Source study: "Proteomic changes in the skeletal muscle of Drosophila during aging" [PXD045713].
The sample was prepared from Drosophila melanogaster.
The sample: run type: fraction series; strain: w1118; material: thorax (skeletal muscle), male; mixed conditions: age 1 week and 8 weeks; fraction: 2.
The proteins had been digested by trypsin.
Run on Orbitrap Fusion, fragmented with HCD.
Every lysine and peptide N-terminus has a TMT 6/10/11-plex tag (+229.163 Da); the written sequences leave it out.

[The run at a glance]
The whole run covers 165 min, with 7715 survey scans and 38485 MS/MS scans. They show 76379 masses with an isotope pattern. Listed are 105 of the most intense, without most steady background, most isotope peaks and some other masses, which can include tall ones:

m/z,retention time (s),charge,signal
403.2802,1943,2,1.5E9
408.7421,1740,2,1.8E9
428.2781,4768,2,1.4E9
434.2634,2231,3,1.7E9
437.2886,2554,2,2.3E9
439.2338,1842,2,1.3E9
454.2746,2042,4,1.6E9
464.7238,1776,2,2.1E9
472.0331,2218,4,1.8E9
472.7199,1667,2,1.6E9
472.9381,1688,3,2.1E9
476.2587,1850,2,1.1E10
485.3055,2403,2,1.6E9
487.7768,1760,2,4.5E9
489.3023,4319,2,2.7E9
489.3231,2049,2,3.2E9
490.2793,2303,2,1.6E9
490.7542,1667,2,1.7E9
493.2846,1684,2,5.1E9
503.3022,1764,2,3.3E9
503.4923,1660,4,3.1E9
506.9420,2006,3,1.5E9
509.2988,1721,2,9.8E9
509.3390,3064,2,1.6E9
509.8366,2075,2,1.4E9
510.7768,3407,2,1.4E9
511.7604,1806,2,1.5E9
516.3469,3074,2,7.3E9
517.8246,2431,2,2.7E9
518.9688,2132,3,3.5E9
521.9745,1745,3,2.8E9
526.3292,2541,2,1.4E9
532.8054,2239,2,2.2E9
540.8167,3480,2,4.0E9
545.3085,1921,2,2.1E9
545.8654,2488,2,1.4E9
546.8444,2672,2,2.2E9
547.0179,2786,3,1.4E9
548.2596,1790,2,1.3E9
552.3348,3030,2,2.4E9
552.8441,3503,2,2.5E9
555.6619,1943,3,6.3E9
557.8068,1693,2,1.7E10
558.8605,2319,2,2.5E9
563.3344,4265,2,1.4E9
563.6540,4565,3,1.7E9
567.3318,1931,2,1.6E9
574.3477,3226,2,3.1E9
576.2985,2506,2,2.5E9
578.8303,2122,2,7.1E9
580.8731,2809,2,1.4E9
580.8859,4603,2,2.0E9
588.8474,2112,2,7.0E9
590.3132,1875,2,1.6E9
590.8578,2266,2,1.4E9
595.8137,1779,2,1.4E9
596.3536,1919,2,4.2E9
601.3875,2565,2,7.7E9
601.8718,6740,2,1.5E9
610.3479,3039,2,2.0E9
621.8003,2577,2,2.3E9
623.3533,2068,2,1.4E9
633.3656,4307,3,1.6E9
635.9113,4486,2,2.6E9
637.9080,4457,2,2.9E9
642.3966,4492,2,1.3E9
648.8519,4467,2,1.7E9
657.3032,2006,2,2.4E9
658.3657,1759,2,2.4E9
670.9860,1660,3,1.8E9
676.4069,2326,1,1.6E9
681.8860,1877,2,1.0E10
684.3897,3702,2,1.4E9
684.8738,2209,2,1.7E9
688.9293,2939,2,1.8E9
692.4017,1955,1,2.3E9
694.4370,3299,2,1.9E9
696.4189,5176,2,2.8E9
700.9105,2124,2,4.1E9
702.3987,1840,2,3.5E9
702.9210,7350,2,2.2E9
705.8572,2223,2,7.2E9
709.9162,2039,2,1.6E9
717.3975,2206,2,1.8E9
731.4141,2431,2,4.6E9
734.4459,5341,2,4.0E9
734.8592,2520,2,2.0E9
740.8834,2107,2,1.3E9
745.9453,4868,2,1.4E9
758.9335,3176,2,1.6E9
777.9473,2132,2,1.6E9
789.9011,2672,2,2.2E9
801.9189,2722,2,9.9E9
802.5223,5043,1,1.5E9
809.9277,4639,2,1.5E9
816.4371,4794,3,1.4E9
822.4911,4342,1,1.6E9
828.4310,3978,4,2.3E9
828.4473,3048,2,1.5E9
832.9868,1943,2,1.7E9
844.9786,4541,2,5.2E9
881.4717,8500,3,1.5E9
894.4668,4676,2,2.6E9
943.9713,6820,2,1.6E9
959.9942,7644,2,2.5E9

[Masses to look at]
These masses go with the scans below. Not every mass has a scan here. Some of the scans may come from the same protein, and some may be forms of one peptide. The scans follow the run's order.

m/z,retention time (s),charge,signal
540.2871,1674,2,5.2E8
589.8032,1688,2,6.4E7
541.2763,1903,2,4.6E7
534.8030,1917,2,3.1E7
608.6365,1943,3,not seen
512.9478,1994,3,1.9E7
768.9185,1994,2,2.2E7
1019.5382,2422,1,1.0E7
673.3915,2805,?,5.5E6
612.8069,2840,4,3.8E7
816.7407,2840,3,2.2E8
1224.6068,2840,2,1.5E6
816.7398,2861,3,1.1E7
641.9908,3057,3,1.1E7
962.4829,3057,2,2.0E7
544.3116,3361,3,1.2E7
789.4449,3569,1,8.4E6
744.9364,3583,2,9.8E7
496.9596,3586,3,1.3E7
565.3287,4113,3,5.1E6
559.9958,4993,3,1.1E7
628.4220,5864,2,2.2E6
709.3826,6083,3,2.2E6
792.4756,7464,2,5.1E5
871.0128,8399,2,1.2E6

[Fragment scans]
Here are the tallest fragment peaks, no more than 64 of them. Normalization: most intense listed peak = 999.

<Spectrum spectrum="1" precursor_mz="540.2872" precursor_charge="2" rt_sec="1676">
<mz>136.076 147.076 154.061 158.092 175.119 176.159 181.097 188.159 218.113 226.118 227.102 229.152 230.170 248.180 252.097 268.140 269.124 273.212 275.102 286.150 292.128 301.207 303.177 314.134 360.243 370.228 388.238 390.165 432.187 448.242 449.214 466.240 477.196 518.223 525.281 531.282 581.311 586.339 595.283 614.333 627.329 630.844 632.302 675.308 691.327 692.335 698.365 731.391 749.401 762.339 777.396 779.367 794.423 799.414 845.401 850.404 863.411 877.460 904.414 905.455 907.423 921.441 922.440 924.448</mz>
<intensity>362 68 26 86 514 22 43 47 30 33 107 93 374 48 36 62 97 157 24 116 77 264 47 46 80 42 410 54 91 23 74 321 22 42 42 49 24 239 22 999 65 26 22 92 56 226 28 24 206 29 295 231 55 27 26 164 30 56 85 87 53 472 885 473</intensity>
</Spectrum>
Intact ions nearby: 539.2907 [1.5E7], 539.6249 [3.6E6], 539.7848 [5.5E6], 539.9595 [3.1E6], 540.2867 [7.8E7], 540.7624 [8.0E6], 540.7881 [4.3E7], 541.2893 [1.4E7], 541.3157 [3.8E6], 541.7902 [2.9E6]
Suggested sequence: ASPEYQR
Certainty: 0.99
From: Uncharacterized protein, isoform T (CG3950, M9PDW8)
Identified fragments: 175.119: y1 | 303.177: y2 | 466.240: y3 | 595.283: y4 | 692.335: y5 | 779.367: y6 | 301.207: b1 | 388.238: b2 | 614.333: b4 | 777.396: b5 | 905.455: b6 | 158.092: y1-NH3 | 286.150: y2-NH3 | 449.214: y3-NH3 | 675.308: y5-NH3 | 762.339: y6-NH3 | 370.228: b2-H2O | 273.212: a1 | 360.243: a2 | 586.339: a4 | 749.401: a5 | 877.460: a6 | 531.282: precursor-H2O 2+ | 227.102: internal-PE | 292.128: internal-YQ | 314.134: internal-SPE | 390.165: internal-PEY | 477.196: internal-SPEY | 518.223: internal-PEYQ | 136.076: imm(Y) | 230.170: intact tag

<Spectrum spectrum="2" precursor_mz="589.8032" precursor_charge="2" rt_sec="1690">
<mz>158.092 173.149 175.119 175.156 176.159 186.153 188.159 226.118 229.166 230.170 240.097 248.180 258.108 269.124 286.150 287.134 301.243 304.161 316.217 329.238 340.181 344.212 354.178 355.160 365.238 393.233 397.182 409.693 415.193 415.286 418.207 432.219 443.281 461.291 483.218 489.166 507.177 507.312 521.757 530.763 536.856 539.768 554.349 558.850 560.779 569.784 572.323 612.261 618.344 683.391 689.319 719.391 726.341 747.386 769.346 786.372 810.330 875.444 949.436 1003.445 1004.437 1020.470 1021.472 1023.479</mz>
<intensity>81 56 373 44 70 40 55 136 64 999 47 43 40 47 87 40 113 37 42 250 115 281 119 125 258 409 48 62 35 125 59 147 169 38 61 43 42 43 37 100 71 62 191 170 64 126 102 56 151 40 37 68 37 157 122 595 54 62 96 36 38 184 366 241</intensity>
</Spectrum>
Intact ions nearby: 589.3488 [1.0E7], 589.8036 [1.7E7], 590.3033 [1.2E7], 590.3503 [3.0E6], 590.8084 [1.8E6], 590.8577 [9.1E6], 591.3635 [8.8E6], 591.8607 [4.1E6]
Suggested sequence: YPQEQER
Certainty: 0.99
From: Uncharacterized protein, isoform T (CG3950, M9PDW8)
Identified fragments: 175.119: y1 | 304.161: y2 | 432.219: y3 | 689.319: y5 | 786.372: y6 | 393.233: b1 | 618.344: b3 | 747.386: b4 | 875.444: b5 | 158.092: y1-NH3 | 286.150: y2-H2O | 287.134: y2-NH3 | 415.193: y3-NH3 | 769.346: y6-NH3 | 365.238: a1 | 719.391: a4 | 355.160: internal-PQE | 483.218: internal-PQEQ | 612.261: internal-PQEQE | 230.170: intact tag

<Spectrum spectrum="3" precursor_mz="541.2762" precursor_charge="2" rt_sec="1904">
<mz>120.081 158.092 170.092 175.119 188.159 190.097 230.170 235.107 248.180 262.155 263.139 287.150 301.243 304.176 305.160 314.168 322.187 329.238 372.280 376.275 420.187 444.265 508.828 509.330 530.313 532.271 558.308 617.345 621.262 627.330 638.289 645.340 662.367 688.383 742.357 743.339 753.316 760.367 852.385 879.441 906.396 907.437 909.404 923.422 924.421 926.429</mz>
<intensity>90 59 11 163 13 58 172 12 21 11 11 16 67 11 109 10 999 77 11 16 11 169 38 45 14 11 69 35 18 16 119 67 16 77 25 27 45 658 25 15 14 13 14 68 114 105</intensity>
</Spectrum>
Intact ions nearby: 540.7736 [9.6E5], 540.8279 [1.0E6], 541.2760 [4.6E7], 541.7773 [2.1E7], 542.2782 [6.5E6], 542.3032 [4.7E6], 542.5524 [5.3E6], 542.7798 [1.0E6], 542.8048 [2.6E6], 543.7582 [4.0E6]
Suggested sequence: VDNSDFR
Certainty: 0.99
From: Uncharacterized protein, isoform T (CG3950, M9PDW8)
Identified fragments: 175.119: y1 | 322.187: y2 | 638.289: y5 | 753.316: y6 | 329.238: b1 | 444.265: b2 | 558.308: b3 | 645.340: b4 | 760.367: b5 | 907.437: b6 | 158.092: y1-NH3 | 304.176: y2-H2O | 305.160: y2-NH3 | 420.187: y3-NH3 | 621.262: y5-NH3 | 627.330: b4-H2O | 742.357: b5-H2O | 743.339: b5-NH3 | 301.243: a1 | 530.313: a3 | 617.345: a4 | 879.441: a6 | 532.271: precursor-H2O 2+ | 120.081: imm(F) | 230.170: intact tag

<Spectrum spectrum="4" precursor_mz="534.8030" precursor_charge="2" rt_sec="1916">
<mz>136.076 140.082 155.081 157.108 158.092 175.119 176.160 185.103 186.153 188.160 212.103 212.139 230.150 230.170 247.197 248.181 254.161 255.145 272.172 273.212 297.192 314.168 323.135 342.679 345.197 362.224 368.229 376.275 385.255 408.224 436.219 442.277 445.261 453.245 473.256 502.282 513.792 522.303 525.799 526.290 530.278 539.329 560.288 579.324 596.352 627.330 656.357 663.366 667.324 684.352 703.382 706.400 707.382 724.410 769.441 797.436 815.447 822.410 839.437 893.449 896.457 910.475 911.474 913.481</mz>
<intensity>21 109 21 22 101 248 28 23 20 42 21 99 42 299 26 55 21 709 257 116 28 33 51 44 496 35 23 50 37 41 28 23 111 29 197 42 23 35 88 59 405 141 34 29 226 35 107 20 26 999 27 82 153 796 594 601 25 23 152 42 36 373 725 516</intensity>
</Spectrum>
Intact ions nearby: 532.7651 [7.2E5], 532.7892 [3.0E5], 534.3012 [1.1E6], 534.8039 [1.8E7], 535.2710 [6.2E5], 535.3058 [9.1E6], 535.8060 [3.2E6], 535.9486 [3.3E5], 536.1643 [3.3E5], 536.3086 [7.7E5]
Suggested sequence: DQGPGLPR
Certainty: 0.99
From: Uncharacterized protein, isoform T (CG3950, M9PDW8)
Identified fragments: 175.119: y1 | 272.172: y2 | 385.255: y3 | 442.277: y4 | 539.329: y5 | 596.352: y6 | 724.410: y7 | 345.197: b1 | 473.256: b2 | 530.278: b3 | 627.330: b4 | 684.352: b5 | 797.436: b6 | 157.108: y1-H2O | 158.092: y1-NH3 | 254.161: y2-H2O | 255.145: y2-NH3 | 368.229: y3-NH3 | 522.303: y5-NH3 | 579.324: y6-NH3 | 707.382: y7-NH3 | 667.324: b5-NH3 | 445.261: a2 | 502.282: a3 | 656.357: a5 | 769.441: a6 | 525.799: precursor-H2O 2+ | 526.290: precursor-NH3 2+ | 155.081: internal-GP | 212.103: internal-GPG | 230.170: intact tag

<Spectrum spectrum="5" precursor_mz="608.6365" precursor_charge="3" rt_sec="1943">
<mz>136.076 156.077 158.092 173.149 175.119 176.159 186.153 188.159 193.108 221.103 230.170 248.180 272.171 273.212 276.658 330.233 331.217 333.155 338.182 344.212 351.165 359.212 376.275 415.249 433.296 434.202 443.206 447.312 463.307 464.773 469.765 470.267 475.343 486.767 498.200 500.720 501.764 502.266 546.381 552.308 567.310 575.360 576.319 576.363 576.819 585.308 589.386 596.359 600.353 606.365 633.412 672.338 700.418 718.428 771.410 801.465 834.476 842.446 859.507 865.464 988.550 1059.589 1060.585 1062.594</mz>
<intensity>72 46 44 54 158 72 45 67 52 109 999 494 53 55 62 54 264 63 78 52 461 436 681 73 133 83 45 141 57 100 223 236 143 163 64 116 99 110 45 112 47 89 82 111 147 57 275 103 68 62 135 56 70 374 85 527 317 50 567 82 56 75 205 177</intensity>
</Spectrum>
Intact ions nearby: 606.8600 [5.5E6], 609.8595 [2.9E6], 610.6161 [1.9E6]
Suggested sequence: NAHMSDDEVYGK
Certainty: 0.85
From: Uncharacterized protein, isoform T (CG3950, M9PDW8)
Identified fragments: 376.275: y1 | 433.296: y2 | 596.359: y3 | 344.212: b1 | 415.249: b2 | 552.308: b3 | 276.658: b3 2+ | 443.206: b6 2+ | 500.720: b7 2+ | 434.202: b6-H2O 2+ | 136.076: imm(Y) | 230.170: intact tag
Probable second peptide in the scan: EPESVAK, 2+, precursor 609.36. Ions: 447.312: y2 | 546.381: y3 | 585.308: b3 | 633.412: y4 | 672.338: b4 | 771.410: b5 | 842.446: b6 | 859.507: y6

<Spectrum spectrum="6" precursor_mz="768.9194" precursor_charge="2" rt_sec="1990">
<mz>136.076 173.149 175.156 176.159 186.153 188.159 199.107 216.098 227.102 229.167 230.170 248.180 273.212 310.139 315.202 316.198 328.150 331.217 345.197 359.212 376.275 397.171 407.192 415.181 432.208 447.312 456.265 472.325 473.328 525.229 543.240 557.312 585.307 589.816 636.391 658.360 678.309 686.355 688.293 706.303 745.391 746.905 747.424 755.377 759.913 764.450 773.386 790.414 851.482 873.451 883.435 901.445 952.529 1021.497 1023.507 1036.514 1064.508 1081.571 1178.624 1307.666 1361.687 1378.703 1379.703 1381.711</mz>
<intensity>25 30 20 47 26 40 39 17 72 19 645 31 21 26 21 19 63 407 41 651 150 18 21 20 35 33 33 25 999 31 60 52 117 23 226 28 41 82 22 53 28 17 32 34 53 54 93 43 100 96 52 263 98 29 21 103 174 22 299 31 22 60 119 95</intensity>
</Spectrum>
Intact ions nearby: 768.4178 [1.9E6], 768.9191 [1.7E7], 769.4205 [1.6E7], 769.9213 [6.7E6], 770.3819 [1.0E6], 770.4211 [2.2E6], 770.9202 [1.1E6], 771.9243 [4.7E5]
Suggested sequence: EPETSQYPK
Certainty: 0.99
From: Uncharacterized protein, isoform T (CG3950, M9PDW8)
Identified fragments: 376.275: y1 | 473.328: y2 | 636.391: y3 | 764.450: y4 | 851.482: y5 | 952.529: y6 | 1081.571: y7 | 1178.624: y8 | 589.816: y8 2+ | 359.212: b1 | 456.265: b2 | 585.307: b3 | 686.355: b4 | 773.386: b5 | 901.445: b6 | 1064.508: b7 | 747.424: y4-NH3 | 755.377: b5-H2O | 883.435: b6-H2O | 331.217: a1 | 557.312: a3 | 658.360: a4 | 745.391: a5 | 873.451: a6 | 1036.514: a7 | 759.913: precursor-H2O 2+ | 199.107: internal-PE-CO | 216.098: internal-SQ | 227.102: internal-PE | 310.139: internal-PET-H2O | 328.150: internal-PET | 415.181: internal-PETS | 543.240: internal-PETSQ | 706.303: internal-PETSQY | 136.076: imm(Y) | 230.170: intact tag

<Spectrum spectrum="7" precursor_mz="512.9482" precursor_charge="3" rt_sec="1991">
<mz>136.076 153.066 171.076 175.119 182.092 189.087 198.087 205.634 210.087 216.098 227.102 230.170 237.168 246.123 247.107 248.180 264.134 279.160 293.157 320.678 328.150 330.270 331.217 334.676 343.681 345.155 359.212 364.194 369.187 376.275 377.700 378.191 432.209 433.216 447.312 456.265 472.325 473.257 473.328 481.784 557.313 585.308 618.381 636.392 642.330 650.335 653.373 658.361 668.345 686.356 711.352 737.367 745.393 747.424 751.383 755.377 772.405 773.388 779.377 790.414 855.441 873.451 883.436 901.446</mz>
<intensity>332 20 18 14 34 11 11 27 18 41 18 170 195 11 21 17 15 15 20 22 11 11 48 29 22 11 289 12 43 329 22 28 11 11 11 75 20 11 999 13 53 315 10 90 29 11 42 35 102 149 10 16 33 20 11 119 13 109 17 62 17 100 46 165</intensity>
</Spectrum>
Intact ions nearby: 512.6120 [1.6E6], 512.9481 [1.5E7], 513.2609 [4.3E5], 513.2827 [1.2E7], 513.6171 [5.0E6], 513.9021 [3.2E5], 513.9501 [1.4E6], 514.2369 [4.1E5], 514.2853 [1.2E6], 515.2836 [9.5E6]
Same neutral mass as scan 6, in a different charge state and at about the same time. The peaks in common include scan 6's b2, b3, b4, b5, b6, y1, y2 and y3.
Suggested sequence: EPETSQYPK
Certainty: 0.99
From: Uncharacterized protein, isoform T (CG3950, M9PDW8)
Identified fragments: 376.275: y1 | 473.328: y2 | 237.168: y2 2+ | 636.392: y3 | 359.212: b1 | 456.265: b2 | 585.308: b3 | 686.356: b4 | 773.388: b5 | 901.446: b6 | 618.381: y3-H2O | 747.424: y4-NH3 | 668.345: b4-H2O | 755.377: b5-H2O | 883.436: b6-H2O | 331.217: a1 | 557.313: a3 | 658.361: a4 | 745.393: a5 | 873.451: a6 | 171.076: internal-TS-H2O | 189.087: internal-TS | 198.087: internal-SQ-H2O | 216.098: internal-SQ | 227.102: internal-PE | 328.150: internal-PET | 136.076: imm(Y) | 230.170: intact tag

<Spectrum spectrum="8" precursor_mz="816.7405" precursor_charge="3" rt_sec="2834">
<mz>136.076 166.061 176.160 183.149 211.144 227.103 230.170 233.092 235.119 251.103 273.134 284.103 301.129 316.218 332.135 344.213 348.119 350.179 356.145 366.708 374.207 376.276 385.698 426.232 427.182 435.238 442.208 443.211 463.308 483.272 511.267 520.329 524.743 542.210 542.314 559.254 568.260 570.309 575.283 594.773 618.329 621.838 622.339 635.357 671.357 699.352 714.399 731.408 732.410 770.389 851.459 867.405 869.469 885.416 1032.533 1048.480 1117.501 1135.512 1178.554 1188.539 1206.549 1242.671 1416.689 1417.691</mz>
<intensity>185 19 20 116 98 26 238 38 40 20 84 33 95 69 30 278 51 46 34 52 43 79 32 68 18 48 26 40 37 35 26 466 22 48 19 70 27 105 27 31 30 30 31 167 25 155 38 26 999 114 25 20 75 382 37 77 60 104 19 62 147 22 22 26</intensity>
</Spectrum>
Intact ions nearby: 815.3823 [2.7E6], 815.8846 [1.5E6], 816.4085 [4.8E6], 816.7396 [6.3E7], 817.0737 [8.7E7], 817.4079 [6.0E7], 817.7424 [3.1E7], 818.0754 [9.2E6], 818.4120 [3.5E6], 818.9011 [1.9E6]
Suggested sequence: NPEEADYSAPIYHPDGSK
Certainty: 0.99
From: Chitinase-like protein Idgf2 (Idgf2, Q9V3D4)
Identified fragments: 376.276: y1 | 463.308: y2 | 520.329: y3 | 635.357: y4 | 732.410: y5 | 366.708: y5 2+ | 869.469: y6 | 435.238: y6 2+ | 1032.533: y7 | 1242.671: y9 | 621.838: y9 2+ | 344.213: b1 | 570.309: b3 | 699.352: b4 | 770.389: b5 | 885.416: b6 | 1048.480: b7 | 1135.512: b8 | 1206.549: b9 | 1416.689: b11 | 618.329: y4-NH3 | 714.399: y5-H2O | 851.459: y6-H2O | 426.232: y6-H2O 2+ | 867.405: b6-H2O | 1117.501: b8-H2O | 1188.539: b9-H2O | 316.218: a1 | 542.314: a3 | 671.357: a4 | 1178.554: a9 | 183.149: internal-PI-CO | 211.144: internal-PI | 227.103: internal-PE | 233.092: internal-YS-H2O | 235.119: internal-HP | 251.103: internal-YS | 273.134: internal-YH-CO | 301.129: internal-YH | 356.145: internal-PEE | 374.207: internal-PIY | 427.182: internal-PEEA | 511.267: internal-PIYH | 542.210: internal-PEEAD | 136.076: imm(Y) | 230.170: intact tag | 622.339: y9 2+ 13C | 1417.691: b11 13C

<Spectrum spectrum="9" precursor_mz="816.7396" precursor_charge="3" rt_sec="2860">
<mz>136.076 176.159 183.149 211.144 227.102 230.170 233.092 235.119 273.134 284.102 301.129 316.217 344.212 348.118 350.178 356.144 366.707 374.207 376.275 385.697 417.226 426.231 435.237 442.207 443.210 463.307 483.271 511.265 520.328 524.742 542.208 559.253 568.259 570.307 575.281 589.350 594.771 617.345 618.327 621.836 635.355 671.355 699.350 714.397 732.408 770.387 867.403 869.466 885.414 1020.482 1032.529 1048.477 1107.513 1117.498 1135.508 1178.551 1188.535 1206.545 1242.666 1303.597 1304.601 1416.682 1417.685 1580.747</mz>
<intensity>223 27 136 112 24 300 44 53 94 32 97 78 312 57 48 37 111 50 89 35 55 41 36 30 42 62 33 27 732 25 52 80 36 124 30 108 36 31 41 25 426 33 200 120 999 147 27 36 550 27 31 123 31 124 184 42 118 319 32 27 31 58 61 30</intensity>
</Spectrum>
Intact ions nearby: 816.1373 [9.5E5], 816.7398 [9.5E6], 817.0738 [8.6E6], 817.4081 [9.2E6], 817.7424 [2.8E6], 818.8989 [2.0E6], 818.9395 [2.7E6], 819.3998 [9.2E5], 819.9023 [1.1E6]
Same precursor as scan 8 and at about the same time. The peaks in common include scan 8's y4, y5, y5 2+, y6, y6 2+, y7, y9 and y9 2+.
Suggested sequence: NPEEADYSAPIYHPDGSK
Certainty: 0.99
From: Chitinase-like protein Idgf2 (Idgf2, Q9V3D4)
Identified fragments: 376.275: y1 | 463.307: y2 | 520.328: y3 | 635.355: y4 | 732.408: y5 | 366.707: y5 2+ | 869.466: y6 | 435.237: y6 2+ | 1032.529: y7 | 1242.666: y9 | 621.836: y9 2+ | 344.212: b1 | 570.307: b3 | 699.350: b4 | 770.387: b5 | 885.414: b6 | 1048.477: b7 | 1135.508: b8 | 1206.545: b9 | 1303.597: b10 | 1416.682: b11 | 617.345: y4-H2O | 618.327: y4-NH3 | 714.397: y5-H2O | 426.231: y6-H2O 2+ | 867.403: b6-H2O | 1117.498: b8-H2O | 1188.535: b9-H2O | 316.217: a1 | 671.355: a4 | 1020.482: a7 | 1107.513: a8 | 1178.551: a9 | 183.149: internal-PI-CO | 211.144: internal-PI | 227.102: internal-PE | 235.119: internal-HP | 273.134: internal-YH-CO | 301.129: internal-YH | 356.144: internal-PEE | 374.207: internal-PIY | 511.265: internal-PIYH | 542.208: internal-PEEAD | 136.076: imm(Y) | 230.170: intact tag | 1304.601: b10 13C | 1417.685: b11 13C

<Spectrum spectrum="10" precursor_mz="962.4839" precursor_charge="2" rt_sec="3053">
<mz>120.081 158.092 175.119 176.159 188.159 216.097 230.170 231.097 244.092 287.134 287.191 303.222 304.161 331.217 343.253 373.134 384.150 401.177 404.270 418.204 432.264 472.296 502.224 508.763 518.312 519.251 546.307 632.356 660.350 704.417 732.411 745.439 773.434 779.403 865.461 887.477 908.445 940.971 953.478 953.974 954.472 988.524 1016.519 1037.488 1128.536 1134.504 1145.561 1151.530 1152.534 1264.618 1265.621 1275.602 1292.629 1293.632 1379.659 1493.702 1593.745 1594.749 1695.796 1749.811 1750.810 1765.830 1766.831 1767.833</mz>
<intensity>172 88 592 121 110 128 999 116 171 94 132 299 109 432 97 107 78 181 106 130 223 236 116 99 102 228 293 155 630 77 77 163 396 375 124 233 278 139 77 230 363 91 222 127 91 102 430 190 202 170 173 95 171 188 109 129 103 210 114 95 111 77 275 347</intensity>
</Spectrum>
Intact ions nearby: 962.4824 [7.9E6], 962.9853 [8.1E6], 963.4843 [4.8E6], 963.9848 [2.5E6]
Suggested sequence: TTNNLNEEFITNER
Certainty: 0.99
From: Uncharacterized protein, isoform T (CG3950, M9PDW8)
Identified fragments: 175.119: y1 | 304.161: y2 | 418.204: y3 | 519.251: y4 | 779.403: y6 | 908.445: y7 | 1037.488: y8 | 1151.530: y9 | 1264.618: y10 | 1593.745: y13 | 331.217: b1 | 432.264: b2 | 546.307: b3 | 660.350: b4 | 773.434: b5 | 887.477: b6 | 1016.519: b7 | 1145.561: b8 | 1292.629: b9 | 158.092: y1-NH3 | 287.134: y2-NH3 | 401.177: y3-NH3 | 502.224: y4-NH3 | 1134.504: y9-NH3 | 1128.536: b8-NH3 | 1275.602: b9-NH3 | 303.222: a1 | 404.270: a2 | 518.312: a3 | 632.356: a4 | 745.439: a5 | 988.524: a7 | 953.478: precursor-H2O 2+ | 953.974: precursor-NH3 2+ | 216.097: internal-TN | 244.092: internal-NE | 373.134: internal-NEE | 120.081: imm(F) | 230.170: intact tag | 954.472: precursor-NH3 2+ 13C | 1152.534: y9 13C | 1265.621: y10 13C | 1293.632: b9 13C

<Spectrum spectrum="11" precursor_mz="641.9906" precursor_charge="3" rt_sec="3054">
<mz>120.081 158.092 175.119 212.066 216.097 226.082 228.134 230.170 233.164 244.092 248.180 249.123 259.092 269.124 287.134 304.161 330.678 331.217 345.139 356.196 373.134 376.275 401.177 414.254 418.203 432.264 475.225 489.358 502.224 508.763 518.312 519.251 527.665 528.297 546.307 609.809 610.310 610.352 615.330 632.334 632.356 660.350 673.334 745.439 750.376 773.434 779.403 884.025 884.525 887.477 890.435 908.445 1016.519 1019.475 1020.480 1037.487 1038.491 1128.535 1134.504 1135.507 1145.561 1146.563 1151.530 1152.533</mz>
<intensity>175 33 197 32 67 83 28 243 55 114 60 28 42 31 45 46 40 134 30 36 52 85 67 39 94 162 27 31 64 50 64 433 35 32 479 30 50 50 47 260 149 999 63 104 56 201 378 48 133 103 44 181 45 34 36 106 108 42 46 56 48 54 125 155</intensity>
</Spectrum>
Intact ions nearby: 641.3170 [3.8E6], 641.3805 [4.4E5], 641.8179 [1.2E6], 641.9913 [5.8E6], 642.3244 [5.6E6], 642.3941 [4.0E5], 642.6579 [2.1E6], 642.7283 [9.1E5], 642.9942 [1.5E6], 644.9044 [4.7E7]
Same neutral mass as scan 10, at another charge and at about the same time. The peaks in common include scan 10's y1, y2, y3, y4, y6, y7, y8 and y9.
Suggested sequence: TTNNLNEEFITNER
Certainty: 0.99
From: Uncharacterized protein, isoform T (CG3950, M9PDW8)
Identified fragments: 175.119: y1 | 304.161: y2 | 418.203: y3 | 519.251: y4 | 632.334: y5 | 779.403: y6 | 908.445: y7 | 1037.487: y8 | 1151.530: y9 | 331.217: b1 | 432.264: b2 | 546.307: b3 | 660.350: b4 | 773.434: b5 | 887.477: b6 | 1016.519: b7 | 1145.561: b8 | 158.092: y1-NH3 | 287.134: y2-NH3 | 401.177: y3-NH3 | 502.224: y4-NH3 | 890.435: y7-H2O | 1019.475: y8-H2O | 1134.504: y9-NH3 | 414.254: b2-H2O | 528.297: b3-H2O | 1128.535: b8-NH3 | 518.312: a3 | 632.356: a4 | 745.439: a5 | 216.097: internal-TN | 226.082: internal-NE-H2O | 228.134: internal-NL | 244.092: internal-NE | 259.092: internal-EE | 345.139: internal-TNE | 373.134: internal-NEE | 120.081: imm(F) | 230.170: intact tag | 1020.480: y8-H2O 13C | 1038.491: y8 13C | 1135.507: y9-NH3 13C | 1146.563: b8 13C | 1152.533: y9 13C

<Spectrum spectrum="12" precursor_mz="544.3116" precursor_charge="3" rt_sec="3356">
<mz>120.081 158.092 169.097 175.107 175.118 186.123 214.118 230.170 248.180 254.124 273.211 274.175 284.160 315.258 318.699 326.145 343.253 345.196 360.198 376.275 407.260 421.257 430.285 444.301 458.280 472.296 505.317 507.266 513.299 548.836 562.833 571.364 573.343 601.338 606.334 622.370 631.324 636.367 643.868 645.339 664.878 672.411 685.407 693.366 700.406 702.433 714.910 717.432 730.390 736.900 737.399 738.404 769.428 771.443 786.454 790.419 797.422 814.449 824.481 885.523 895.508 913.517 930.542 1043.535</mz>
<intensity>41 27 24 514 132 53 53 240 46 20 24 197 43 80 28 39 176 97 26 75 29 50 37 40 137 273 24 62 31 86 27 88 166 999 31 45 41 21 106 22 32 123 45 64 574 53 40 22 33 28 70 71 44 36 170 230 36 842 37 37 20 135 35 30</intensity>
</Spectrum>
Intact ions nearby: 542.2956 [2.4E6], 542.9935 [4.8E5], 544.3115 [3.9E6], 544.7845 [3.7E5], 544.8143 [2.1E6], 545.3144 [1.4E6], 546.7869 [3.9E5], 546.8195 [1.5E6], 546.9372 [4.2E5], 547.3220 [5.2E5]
Suggested sequence: DILNRPSVFGQR
Certainty: 0.99
From: Uncharacterized protein, isoform T (CG3950, M9PDW8)
Identified fragments: 175.118: y1 | 360.198: y3 | 507.266: y4 | 606.334: y5 | 693.366: y6 | 790.419: y7 | 643.868: y11 2+ | 345.196: b1 | 458.280: b2 | 571.364: b3 | 685.407: b4 | 421.257: b5 2+ | 513.299: b7 2+ | 562.833: b8 2+ | 636.367: b9 2+ | 664.878: b10 2+ | 158.092: y1-NH3 | 1043.535: y9-NH3 | 824.481: b5-NH3 | 430.285: a2 | 120.081: imm(F) | 230.170: intact tag

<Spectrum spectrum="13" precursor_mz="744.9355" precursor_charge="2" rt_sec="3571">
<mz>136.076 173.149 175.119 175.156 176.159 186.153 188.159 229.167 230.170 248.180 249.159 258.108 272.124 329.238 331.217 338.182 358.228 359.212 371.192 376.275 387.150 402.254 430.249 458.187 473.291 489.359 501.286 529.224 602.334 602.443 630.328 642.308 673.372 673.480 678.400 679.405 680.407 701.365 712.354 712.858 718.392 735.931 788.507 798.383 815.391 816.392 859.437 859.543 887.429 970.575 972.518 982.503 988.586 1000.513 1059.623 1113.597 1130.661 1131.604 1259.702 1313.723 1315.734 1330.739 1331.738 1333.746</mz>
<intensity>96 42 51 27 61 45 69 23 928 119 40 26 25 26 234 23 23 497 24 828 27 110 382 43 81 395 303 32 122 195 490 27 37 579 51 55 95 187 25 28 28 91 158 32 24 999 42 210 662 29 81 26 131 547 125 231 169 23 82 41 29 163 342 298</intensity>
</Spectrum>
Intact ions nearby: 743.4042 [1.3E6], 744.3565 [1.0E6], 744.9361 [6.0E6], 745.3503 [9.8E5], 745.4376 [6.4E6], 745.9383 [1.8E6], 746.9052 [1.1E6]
Suggested sequence: EAAEADALIK
Certainty: 0.99
From: LD05247p (Dmel\CG8839, Q7K2E1)
Identified fragments: 376.275: y1 | 489.359: y2 | 602.443: y3 | 673.480: y4 | 788.507: y5 | 859.543: y6 | 988.586: y7 | 1059.623: y8 | 1130.661: y9 | 359.212: b1 | 430.249: b2 | 501.286: b3 | 630.328: b4 | 701.365: b5 | 816.392: b6 | 887.429: b7 | 1000.513: b8 | 1113.597: b9 | 970.575: y7-H2O | 798.383: b6-H2O | 982.503: b8-H2O | 331.217: a1 | 402.254: a2 | 473.291: a3 | 602.334: a4 | 673.372: a5 | 859.437: a7 | 972.518: a8 | 735.931: precursor-H2O 2+ | 258.108: internal-ADA | 272.124: internal-AAE | 371.192: internal-ADAL | 387.150: internal-AEAD | 230.170: intact tag

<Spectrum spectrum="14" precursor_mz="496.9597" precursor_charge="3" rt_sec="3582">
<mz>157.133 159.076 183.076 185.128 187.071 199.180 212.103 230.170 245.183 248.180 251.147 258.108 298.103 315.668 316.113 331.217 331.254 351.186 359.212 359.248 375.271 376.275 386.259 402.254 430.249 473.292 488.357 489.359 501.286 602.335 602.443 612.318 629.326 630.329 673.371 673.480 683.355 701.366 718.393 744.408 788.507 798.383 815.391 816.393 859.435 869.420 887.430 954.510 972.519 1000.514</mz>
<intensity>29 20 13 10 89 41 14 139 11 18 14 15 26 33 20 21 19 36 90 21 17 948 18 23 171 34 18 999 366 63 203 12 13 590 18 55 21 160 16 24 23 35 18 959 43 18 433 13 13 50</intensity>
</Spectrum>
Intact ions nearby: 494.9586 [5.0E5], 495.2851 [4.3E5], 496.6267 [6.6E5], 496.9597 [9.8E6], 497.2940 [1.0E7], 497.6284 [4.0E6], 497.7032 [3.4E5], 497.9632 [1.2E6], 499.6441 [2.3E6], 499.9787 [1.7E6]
The same neutral mass as scan 13, at another charge and at about the same time. The peaks in common include that scan's b6, b7, b8, y1, y2, y3, y4 and y5.
Suggested sequence: EAAEADALIK
Certainty: 0.99
From: LD05247p (Dmel\CG8839, Q7K2E1)
Identified fragments: 376.275: y1 | 489.359: y2 | 245.183: y2 2+ | 602.443: y3 | 673.480: y4 | 788.507: y5 | 359.212: b1 | 430.249: b2 | 501.286: b3 | 630.329: b4 | 701.366: b5 | 816.393: b6 | 887.430: b7 | 1000.514: b8 | 359.248: y1-NH3 | 612.318: b4-H2O | 683.355: b5-H2O | 798.383: b6-H2O | 869.420: b7-H2O | 331.217: a1 | 402.254: a2 | 473.292: a3 | 602.335: a4 | 673.371: a5 | 859.435: a7 | 972.519: a8 | 157.133: internal-AL-CO | 159.076: internal-AD-CO | 185.128: internal-AL | 187.071: internal-AD | 258.108: internal-ADA | 298.103: internal-EAD-H2O | 316.113: internal-EAD | 230.170: intact tag

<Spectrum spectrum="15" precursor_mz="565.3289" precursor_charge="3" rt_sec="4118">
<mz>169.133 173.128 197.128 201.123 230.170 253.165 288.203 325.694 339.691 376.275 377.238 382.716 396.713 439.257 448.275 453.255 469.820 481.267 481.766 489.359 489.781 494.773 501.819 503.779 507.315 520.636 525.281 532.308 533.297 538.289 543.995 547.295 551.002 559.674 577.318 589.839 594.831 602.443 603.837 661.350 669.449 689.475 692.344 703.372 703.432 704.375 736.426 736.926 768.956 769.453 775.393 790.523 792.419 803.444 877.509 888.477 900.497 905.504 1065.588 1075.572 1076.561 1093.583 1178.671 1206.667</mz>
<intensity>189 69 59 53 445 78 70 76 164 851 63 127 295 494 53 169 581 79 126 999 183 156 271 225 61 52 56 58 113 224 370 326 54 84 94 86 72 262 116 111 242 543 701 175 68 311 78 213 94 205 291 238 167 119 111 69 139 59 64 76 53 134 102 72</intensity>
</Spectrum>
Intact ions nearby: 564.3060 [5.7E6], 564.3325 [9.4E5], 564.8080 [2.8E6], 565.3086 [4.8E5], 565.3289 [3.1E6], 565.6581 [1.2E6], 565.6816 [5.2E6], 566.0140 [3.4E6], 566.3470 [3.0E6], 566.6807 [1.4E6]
Suggested sequence: FAEDLRPM[Oxidation]LK
Certainty: 0.99
From: LD05247p (Dmel\CG8839, Q7K2E1)
Identified fragments: 376.275: y1 | 489.359: y2 | 501.819: y6 2+ | 377.238: b1 | 448.275: b2 | 577.318: b3 | 692.344: b4 | 481.267: b6 2+ | 669.449: y4-CH4SO | 469.820: y6-CH4SO 2+ | 543.995: precursor-CH4SO 3+ | 230.170: intact tag
Probable second peptide in the scan: RYENLTSIIK, 3+, precursor 565.68. Ions: 602.443: y3 | 689.475: y4 | 790.523: y5 | 792.419: b4 | 905.504: b5 | 1093.583: b7 | 1206.667: b8

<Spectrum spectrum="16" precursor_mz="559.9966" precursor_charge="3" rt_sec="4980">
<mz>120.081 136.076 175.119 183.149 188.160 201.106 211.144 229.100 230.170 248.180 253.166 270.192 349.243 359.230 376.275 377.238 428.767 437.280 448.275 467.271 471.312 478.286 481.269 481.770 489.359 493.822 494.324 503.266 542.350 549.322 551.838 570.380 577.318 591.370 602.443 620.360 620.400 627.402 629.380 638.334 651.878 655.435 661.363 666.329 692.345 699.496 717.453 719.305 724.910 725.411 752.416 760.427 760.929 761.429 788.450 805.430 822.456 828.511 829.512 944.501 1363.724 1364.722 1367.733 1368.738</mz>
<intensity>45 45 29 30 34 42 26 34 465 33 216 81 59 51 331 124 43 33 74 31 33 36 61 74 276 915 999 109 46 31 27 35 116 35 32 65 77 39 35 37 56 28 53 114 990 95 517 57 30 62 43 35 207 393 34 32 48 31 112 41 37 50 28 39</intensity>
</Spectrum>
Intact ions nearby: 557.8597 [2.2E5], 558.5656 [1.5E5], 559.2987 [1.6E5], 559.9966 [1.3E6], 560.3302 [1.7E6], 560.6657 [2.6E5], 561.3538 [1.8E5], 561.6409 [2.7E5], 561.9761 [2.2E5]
Compared with scan 15, this peptide measures about 16.00 Da lighter. The peaks in common include that scan's b1, b2, b3, b4, b6 2+, y1 and y2. Moved by the same mass, divided by the ion's charge: scan 15's y6 2+ to 493.822.
Suggested sequence: FAEDLRPMLK
Certainty: 0.99
From: LD05247p (Dmel\CG8839, Q7K2E1)
Identified fragments: 376.275: y1 | 489.359: y2 | 620.400: y3 | 717.453: y4 | 359.230: y4 2+ | 437.280: y5 2+ | 493.822: y6 2+ | 377.238: b1 | 448.275: b2 | 577.318: b3 | 692.345: b4 | 805.430: b5 | 481.269: b6 2+ | 428.767: y5-NH3 2+ | 944.501: b6-NH3 | 349.243: a1 | 549.322: a3 | 201.106: internal-PM-CO | 229.100: internal-PM | 270.192: internal-LR | 120.081: imm(F) | 230.170: intact tag | 494.324: y6 2+ 13C

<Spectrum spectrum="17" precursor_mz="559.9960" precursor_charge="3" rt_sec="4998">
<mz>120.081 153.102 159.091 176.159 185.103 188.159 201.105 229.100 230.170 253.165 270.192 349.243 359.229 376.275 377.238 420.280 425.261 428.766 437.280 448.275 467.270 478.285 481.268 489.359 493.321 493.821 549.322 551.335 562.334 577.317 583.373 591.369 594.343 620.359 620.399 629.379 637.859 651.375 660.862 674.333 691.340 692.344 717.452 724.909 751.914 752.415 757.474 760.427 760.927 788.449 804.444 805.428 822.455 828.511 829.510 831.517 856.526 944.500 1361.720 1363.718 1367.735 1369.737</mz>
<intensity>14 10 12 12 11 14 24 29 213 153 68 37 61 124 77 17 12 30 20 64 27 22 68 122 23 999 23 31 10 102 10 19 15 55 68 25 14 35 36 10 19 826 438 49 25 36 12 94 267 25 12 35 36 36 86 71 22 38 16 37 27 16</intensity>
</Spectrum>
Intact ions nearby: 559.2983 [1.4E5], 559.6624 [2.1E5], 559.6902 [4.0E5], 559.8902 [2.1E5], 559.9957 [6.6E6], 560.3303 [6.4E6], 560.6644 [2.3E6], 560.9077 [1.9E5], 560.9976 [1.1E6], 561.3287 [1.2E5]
Same precursor as scan 16 and at about the same time. Recurring here: scan 16's b6 2+, y1, y2, y3, y4, y4 2+, y5 2+ and y6 2+.
Suggested sequence: FAEDLRPMLK
Certainty: 0.99
From: LD05247p (Dmel\CG8839, Q7K2E1)
Identified fragments: 376.275: y1 | 489.359: y2 | 620.399: y3 | 717.452: y4 | 359.229: y4 2+ | 437.280: y5 2+ | 493.821: y6 2+ | 551.335: y7 2+ | 651.375: y9 2+ | 377.238: b1 | 448.275: b2 | 577.317: b3 | 692.344: b4 | 805.428: b5 | 481.268: b6 2+ | 856.526: y5-NH3 | 428.766: y5-NH3 2+ | 674.333: b4-H2O | 944.500: b6-NH3 | 349.243: a1 | 420.280: a2 | 549.322: a3 | 201.105: internal-PM-CO | 229.100: internal-PM | 270.192: internal-LR | 120.081: imm(F) | 230.170: intact tag

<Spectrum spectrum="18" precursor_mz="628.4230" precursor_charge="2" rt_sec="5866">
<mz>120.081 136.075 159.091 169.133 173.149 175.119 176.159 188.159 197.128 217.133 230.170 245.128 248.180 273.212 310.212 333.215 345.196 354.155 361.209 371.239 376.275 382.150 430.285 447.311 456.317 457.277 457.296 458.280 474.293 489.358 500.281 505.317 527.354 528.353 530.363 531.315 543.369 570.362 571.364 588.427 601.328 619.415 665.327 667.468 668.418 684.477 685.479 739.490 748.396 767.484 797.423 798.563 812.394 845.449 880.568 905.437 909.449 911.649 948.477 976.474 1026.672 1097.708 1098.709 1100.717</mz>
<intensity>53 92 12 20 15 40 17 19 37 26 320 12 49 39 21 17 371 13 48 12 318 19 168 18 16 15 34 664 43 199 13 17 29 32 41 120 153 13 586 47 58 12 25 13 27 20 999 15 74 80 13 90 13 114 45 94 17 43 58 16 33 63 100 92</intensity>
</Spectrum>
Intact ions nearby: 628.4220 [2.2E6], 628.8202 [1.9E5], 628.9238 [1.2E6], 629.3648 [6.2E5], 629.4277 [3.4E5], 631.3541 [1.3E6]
Suggested sequence: DLIPVIK
Certainty: 0.95
From: Tweek, isoform J (tweek, X2JA38)
Identified fragments: 376.275: y1 | 489.358: y2 | 588.427: y3 | 685.479: y4 | 798.563: y5 | 911.649: y6 | 345.196: b1 | 458.280: b2 | 571.364: b3 | 668.418: b4 | 767.484: b5 | 880.568: b6 | 667.468: y4-H2O | 430.285: a2 | 543.369: a3 | 739.490: a5 | 619.415: precursor-H2O 2+ | 169.133: internal-PV-CO | 197.128: internal-PV | 310.212: internal-IPV | 230.170: intact tag

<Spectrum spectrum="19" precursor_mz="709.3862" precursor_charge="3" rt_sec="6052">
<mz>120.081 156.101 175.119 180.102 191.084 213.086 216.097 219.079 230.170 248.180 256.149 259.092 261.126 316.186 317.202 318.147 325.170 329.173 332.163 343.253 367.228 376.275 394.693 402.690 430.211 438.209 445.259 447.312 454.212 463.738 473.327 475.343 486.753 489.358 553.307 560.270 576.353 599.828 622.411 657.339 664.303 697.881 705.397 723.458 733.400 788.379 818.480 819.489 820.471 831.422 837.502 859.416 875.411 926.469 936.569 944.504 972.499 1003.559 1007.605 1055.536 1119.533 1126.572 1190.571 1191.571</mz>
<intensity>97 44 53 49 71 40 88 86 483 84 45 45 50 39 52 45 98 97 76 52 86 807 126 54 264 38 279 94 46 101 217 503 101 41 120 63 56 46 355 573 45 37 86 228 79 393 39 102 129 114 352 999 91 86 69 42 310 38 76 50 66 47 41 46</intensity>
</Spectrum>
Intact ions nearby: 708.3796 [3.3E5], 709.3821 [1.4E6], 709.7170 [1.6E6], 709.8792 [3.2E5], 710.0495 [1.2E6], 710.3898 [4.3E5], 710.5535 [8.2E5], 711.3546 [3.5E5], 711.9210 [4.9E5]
Suggested sequence: SQPDMAIM[Oxidation]AVNTFVK
Certainty: 0.99
From: AP complex subunit beta (AP-1-2beta, Q24253)
Identified fragments: 376.275: y1 | 475.343: y2 | 622.411: y3 | 723.458: y4 | 837.502: y5 | 936.569: y6 | 1007.605: y7 | 317.202: b1 | 445.259: b2 | 657.339: b4 | 788.379: b5 | 859.416: b6 | 972.499: b7 | 1119.533: b8 | 1190.571: b9 | 819.489: y5-H2O | 820.471: y5-NH3 | 1055.536: b8-CH4SO | 1126.572: b9-CH4SO | 831.422: a6 | 944.504: a7 | 191.084: internal-M[Oxidation]A-CO | 213.086: internal-PD | 216.097: internal-NT | 219.079: internal-M[Oxidation]A | 261.126: internal-IM[Oxidation] | 318.147: internal-M[Oxidation]AV | 332.163: internal-AIM[Oxidation] | 120.081: imm(F) | 230.170: intact tag | 1191.571: b9 13C

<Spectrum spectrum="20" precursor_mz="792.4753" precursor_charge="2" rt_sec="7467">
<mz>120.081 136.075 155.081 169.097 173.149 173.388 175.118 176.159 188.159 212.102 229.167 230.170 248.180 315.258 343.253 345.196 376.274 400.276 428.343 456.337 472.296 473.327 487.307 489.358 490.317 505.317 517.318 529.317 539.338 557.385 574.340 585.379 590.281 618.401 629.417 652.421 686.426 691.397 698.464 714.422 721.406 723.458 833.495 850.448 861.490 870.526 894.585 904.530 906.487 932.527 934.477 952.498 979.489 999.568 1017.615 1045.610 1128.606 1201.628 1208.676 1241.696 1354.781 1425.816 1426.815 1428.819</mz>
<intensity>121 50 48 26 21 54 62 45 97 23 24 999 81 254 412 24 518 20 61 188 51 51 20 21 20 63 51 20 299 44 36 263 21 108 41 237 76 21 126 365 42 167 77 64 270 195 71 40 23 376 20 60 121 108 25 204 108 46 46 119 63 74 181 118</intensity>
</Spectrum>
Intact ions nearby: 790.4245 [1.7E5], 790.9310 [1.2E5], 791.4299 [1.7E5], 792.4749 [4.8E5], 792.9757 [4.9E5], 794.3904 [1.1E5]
Suggested sequence: LLEEFALYK
Certainty: 0.99
From: Earthbound 1 (ebd1, Q9W0N9)
Identified fragments: 376.274: y1 | 539.338: y2 | 652.421: y3 | 723.458: y4 | 870.526: y5 | 999.568: y6 | 1128.606: y7 | 1241.696: y8 | 343.253: b1 | 456.337: b2 | 585.379: b3 | 714.422: b4 | 861.490: b5 | 932.527: b6 | 1045.610: b7 | 1208.676: b8 | 315.258: a1 | 428.343: a2 | 557.385: a3 | 686.426: a4 | 833.495: a5 | 904.530: a6 | 1017.615: a7 | 120.081: imm(F) | 136.075: imm(Y) | 230.170: intact tag

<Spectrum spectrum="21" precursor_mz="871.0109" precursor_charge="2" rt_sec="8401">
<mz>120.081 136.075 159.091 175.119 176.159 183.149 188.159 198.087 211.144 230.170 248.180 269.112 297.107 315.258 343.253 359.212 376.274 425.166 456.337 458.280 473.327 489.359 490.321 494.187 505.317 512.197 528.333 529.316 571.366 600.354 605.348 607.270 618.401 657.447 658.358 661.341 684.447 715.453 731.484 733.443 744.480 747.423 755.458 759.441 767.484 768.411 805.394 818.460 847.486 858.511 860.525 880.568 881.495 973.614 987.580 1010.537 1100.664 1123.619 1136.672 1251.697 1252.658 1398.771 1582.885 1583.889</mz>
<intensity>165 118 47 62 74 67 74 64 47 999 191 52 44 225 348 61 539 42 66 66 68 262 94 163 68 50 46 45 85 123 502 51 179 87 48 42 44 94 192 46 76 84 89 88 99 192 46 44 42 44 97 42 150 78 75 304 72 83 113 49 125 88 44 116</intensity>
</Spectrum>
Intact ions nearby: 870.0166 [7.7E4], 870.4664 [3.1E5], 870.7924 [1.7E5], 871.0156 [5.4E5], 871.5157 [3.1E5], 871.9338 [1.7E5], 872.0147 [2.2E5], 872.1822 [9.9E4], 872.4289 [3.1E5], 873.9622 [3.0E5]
Suggested sequence: IFDYLELEIK
Certainty: 0.99
From: Materazzi (mat, Q9W0L3)
Identified fragments: 376.274: y1 | 489.359: y2 | 618.401: y3 | 731.484: y4 | 860.525: y5 | 973.614: y6 | 1136.672: y7 | 1251.697: y8 | 1398.771: y9 | 343.253: b1 | 490.321: b2 | 605.348: b3 | 768.411: b4 | 881.495: b5 | 1010.537: b6 | 1123.619: b7 | 1252.658: b8 | 315.258: a1 | 120.081: imm(F) | 136.075: imm(Y) | 230.170: intact tag

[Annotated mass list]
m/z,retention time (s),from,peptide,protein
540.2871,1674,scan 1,ASPEYQR,"Uncharacterized protein, isoform T (M9PDW8)"
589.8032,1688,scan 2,YPQEQER,"Uncharacterized protein, isoform T (M9PDW8)"
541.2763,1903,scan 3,VDNSDFR,"Uncharacterized protein, isoform T (M9PDW8)"
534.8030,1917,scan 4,DQGPGLPR,"Uncharacterized protein, isoform T (M9PDW8)"
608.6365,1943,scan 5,NAHMSDDEVYGK,"Uncharacterized protein, isoform T (M9PDW8)"
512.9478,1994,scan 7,EPETSQYPK,"Uncharacterized protein, isoform T (M9PDW8)"
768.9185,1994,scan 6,EPETSQYPK,"Uncharacterized protein, isoform T (M9PDW8)"
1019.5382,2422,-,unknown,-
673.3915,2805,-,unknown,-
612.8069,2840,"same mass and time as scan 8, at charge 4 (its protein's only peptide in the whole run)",NPEEADYSAPIYHPDGSK,Idgf2 (rests on one peptide)
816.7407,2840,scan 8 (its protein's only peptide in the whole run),NPEEADYSAPIYHPDGSK,Idgf2 (rests on one peptide)
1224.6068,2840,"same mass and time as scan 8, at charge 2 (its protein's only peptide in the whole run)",NPEEADYSAPIYHPDGSK,Idgf2 (rests on one peptide)
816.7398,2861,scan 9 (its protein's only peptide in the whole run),NPEEADYSAPIYHPDGSK,Idgf2 (rests on one peptide)
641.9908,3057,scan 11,TTNNLNEEFITNER,"Uncharacterized protein, isoform T (M9PDW8)"
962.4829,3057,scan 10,TTNNLNEEFITNER,"Uncharacterized protein, isoform T (M9PDW8)"
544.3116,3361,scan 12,DILNRPSVFGQR,"Uncharacterized protein, isoform T (M9PDW8)"
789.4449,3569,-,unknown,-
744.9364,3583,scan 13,EAAEADALIK,LD05247p (Q7K2E1)
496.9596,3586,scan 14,EAAEADALIK,LD05247p (Q7K2E1)
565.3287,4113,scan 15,FAEDLRPM[Oxidation]LK,LD05247p (Q7K2E1)
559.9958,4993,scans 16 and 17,FAEDLRPMLK,LD05247p (Q7K2E1)
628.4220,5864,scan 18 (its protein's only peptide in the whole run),DLIPVIK,tweek (rests on one peptide)
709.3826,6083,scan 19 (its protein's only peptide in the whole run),SQPDMAIM[Oxidation]AVNTFVK,AP-1-2beta (rests on one peptide)
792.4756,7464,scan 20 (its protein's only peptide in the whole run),LLEEFALYK,ebd1 (rests on one peptide)
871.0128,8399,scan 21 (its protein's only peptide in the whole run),IFDYLELEIK,mat (rests on one peptide)

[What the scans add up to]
- Scans 1, 2, 3, 4, 5, 6, 7, 10, 11 and 12: 8 peptides of Uncharacterized protein, isoform T (CG3950, M9PDW8). These scans cover residues 340-346, 1161-1168, 1217-1230, 1439-1445, 1449-1457, 2291-2302, 4071-4077 and 4290-4301 of its 5182 residues.
- Scans 13, 14, 15, 16 and 17: 2 peptides of LD05247p (Dmel\CG8839, Q7K2E1). These scans cover residues 96-105 and 273-282 of its 529 residues.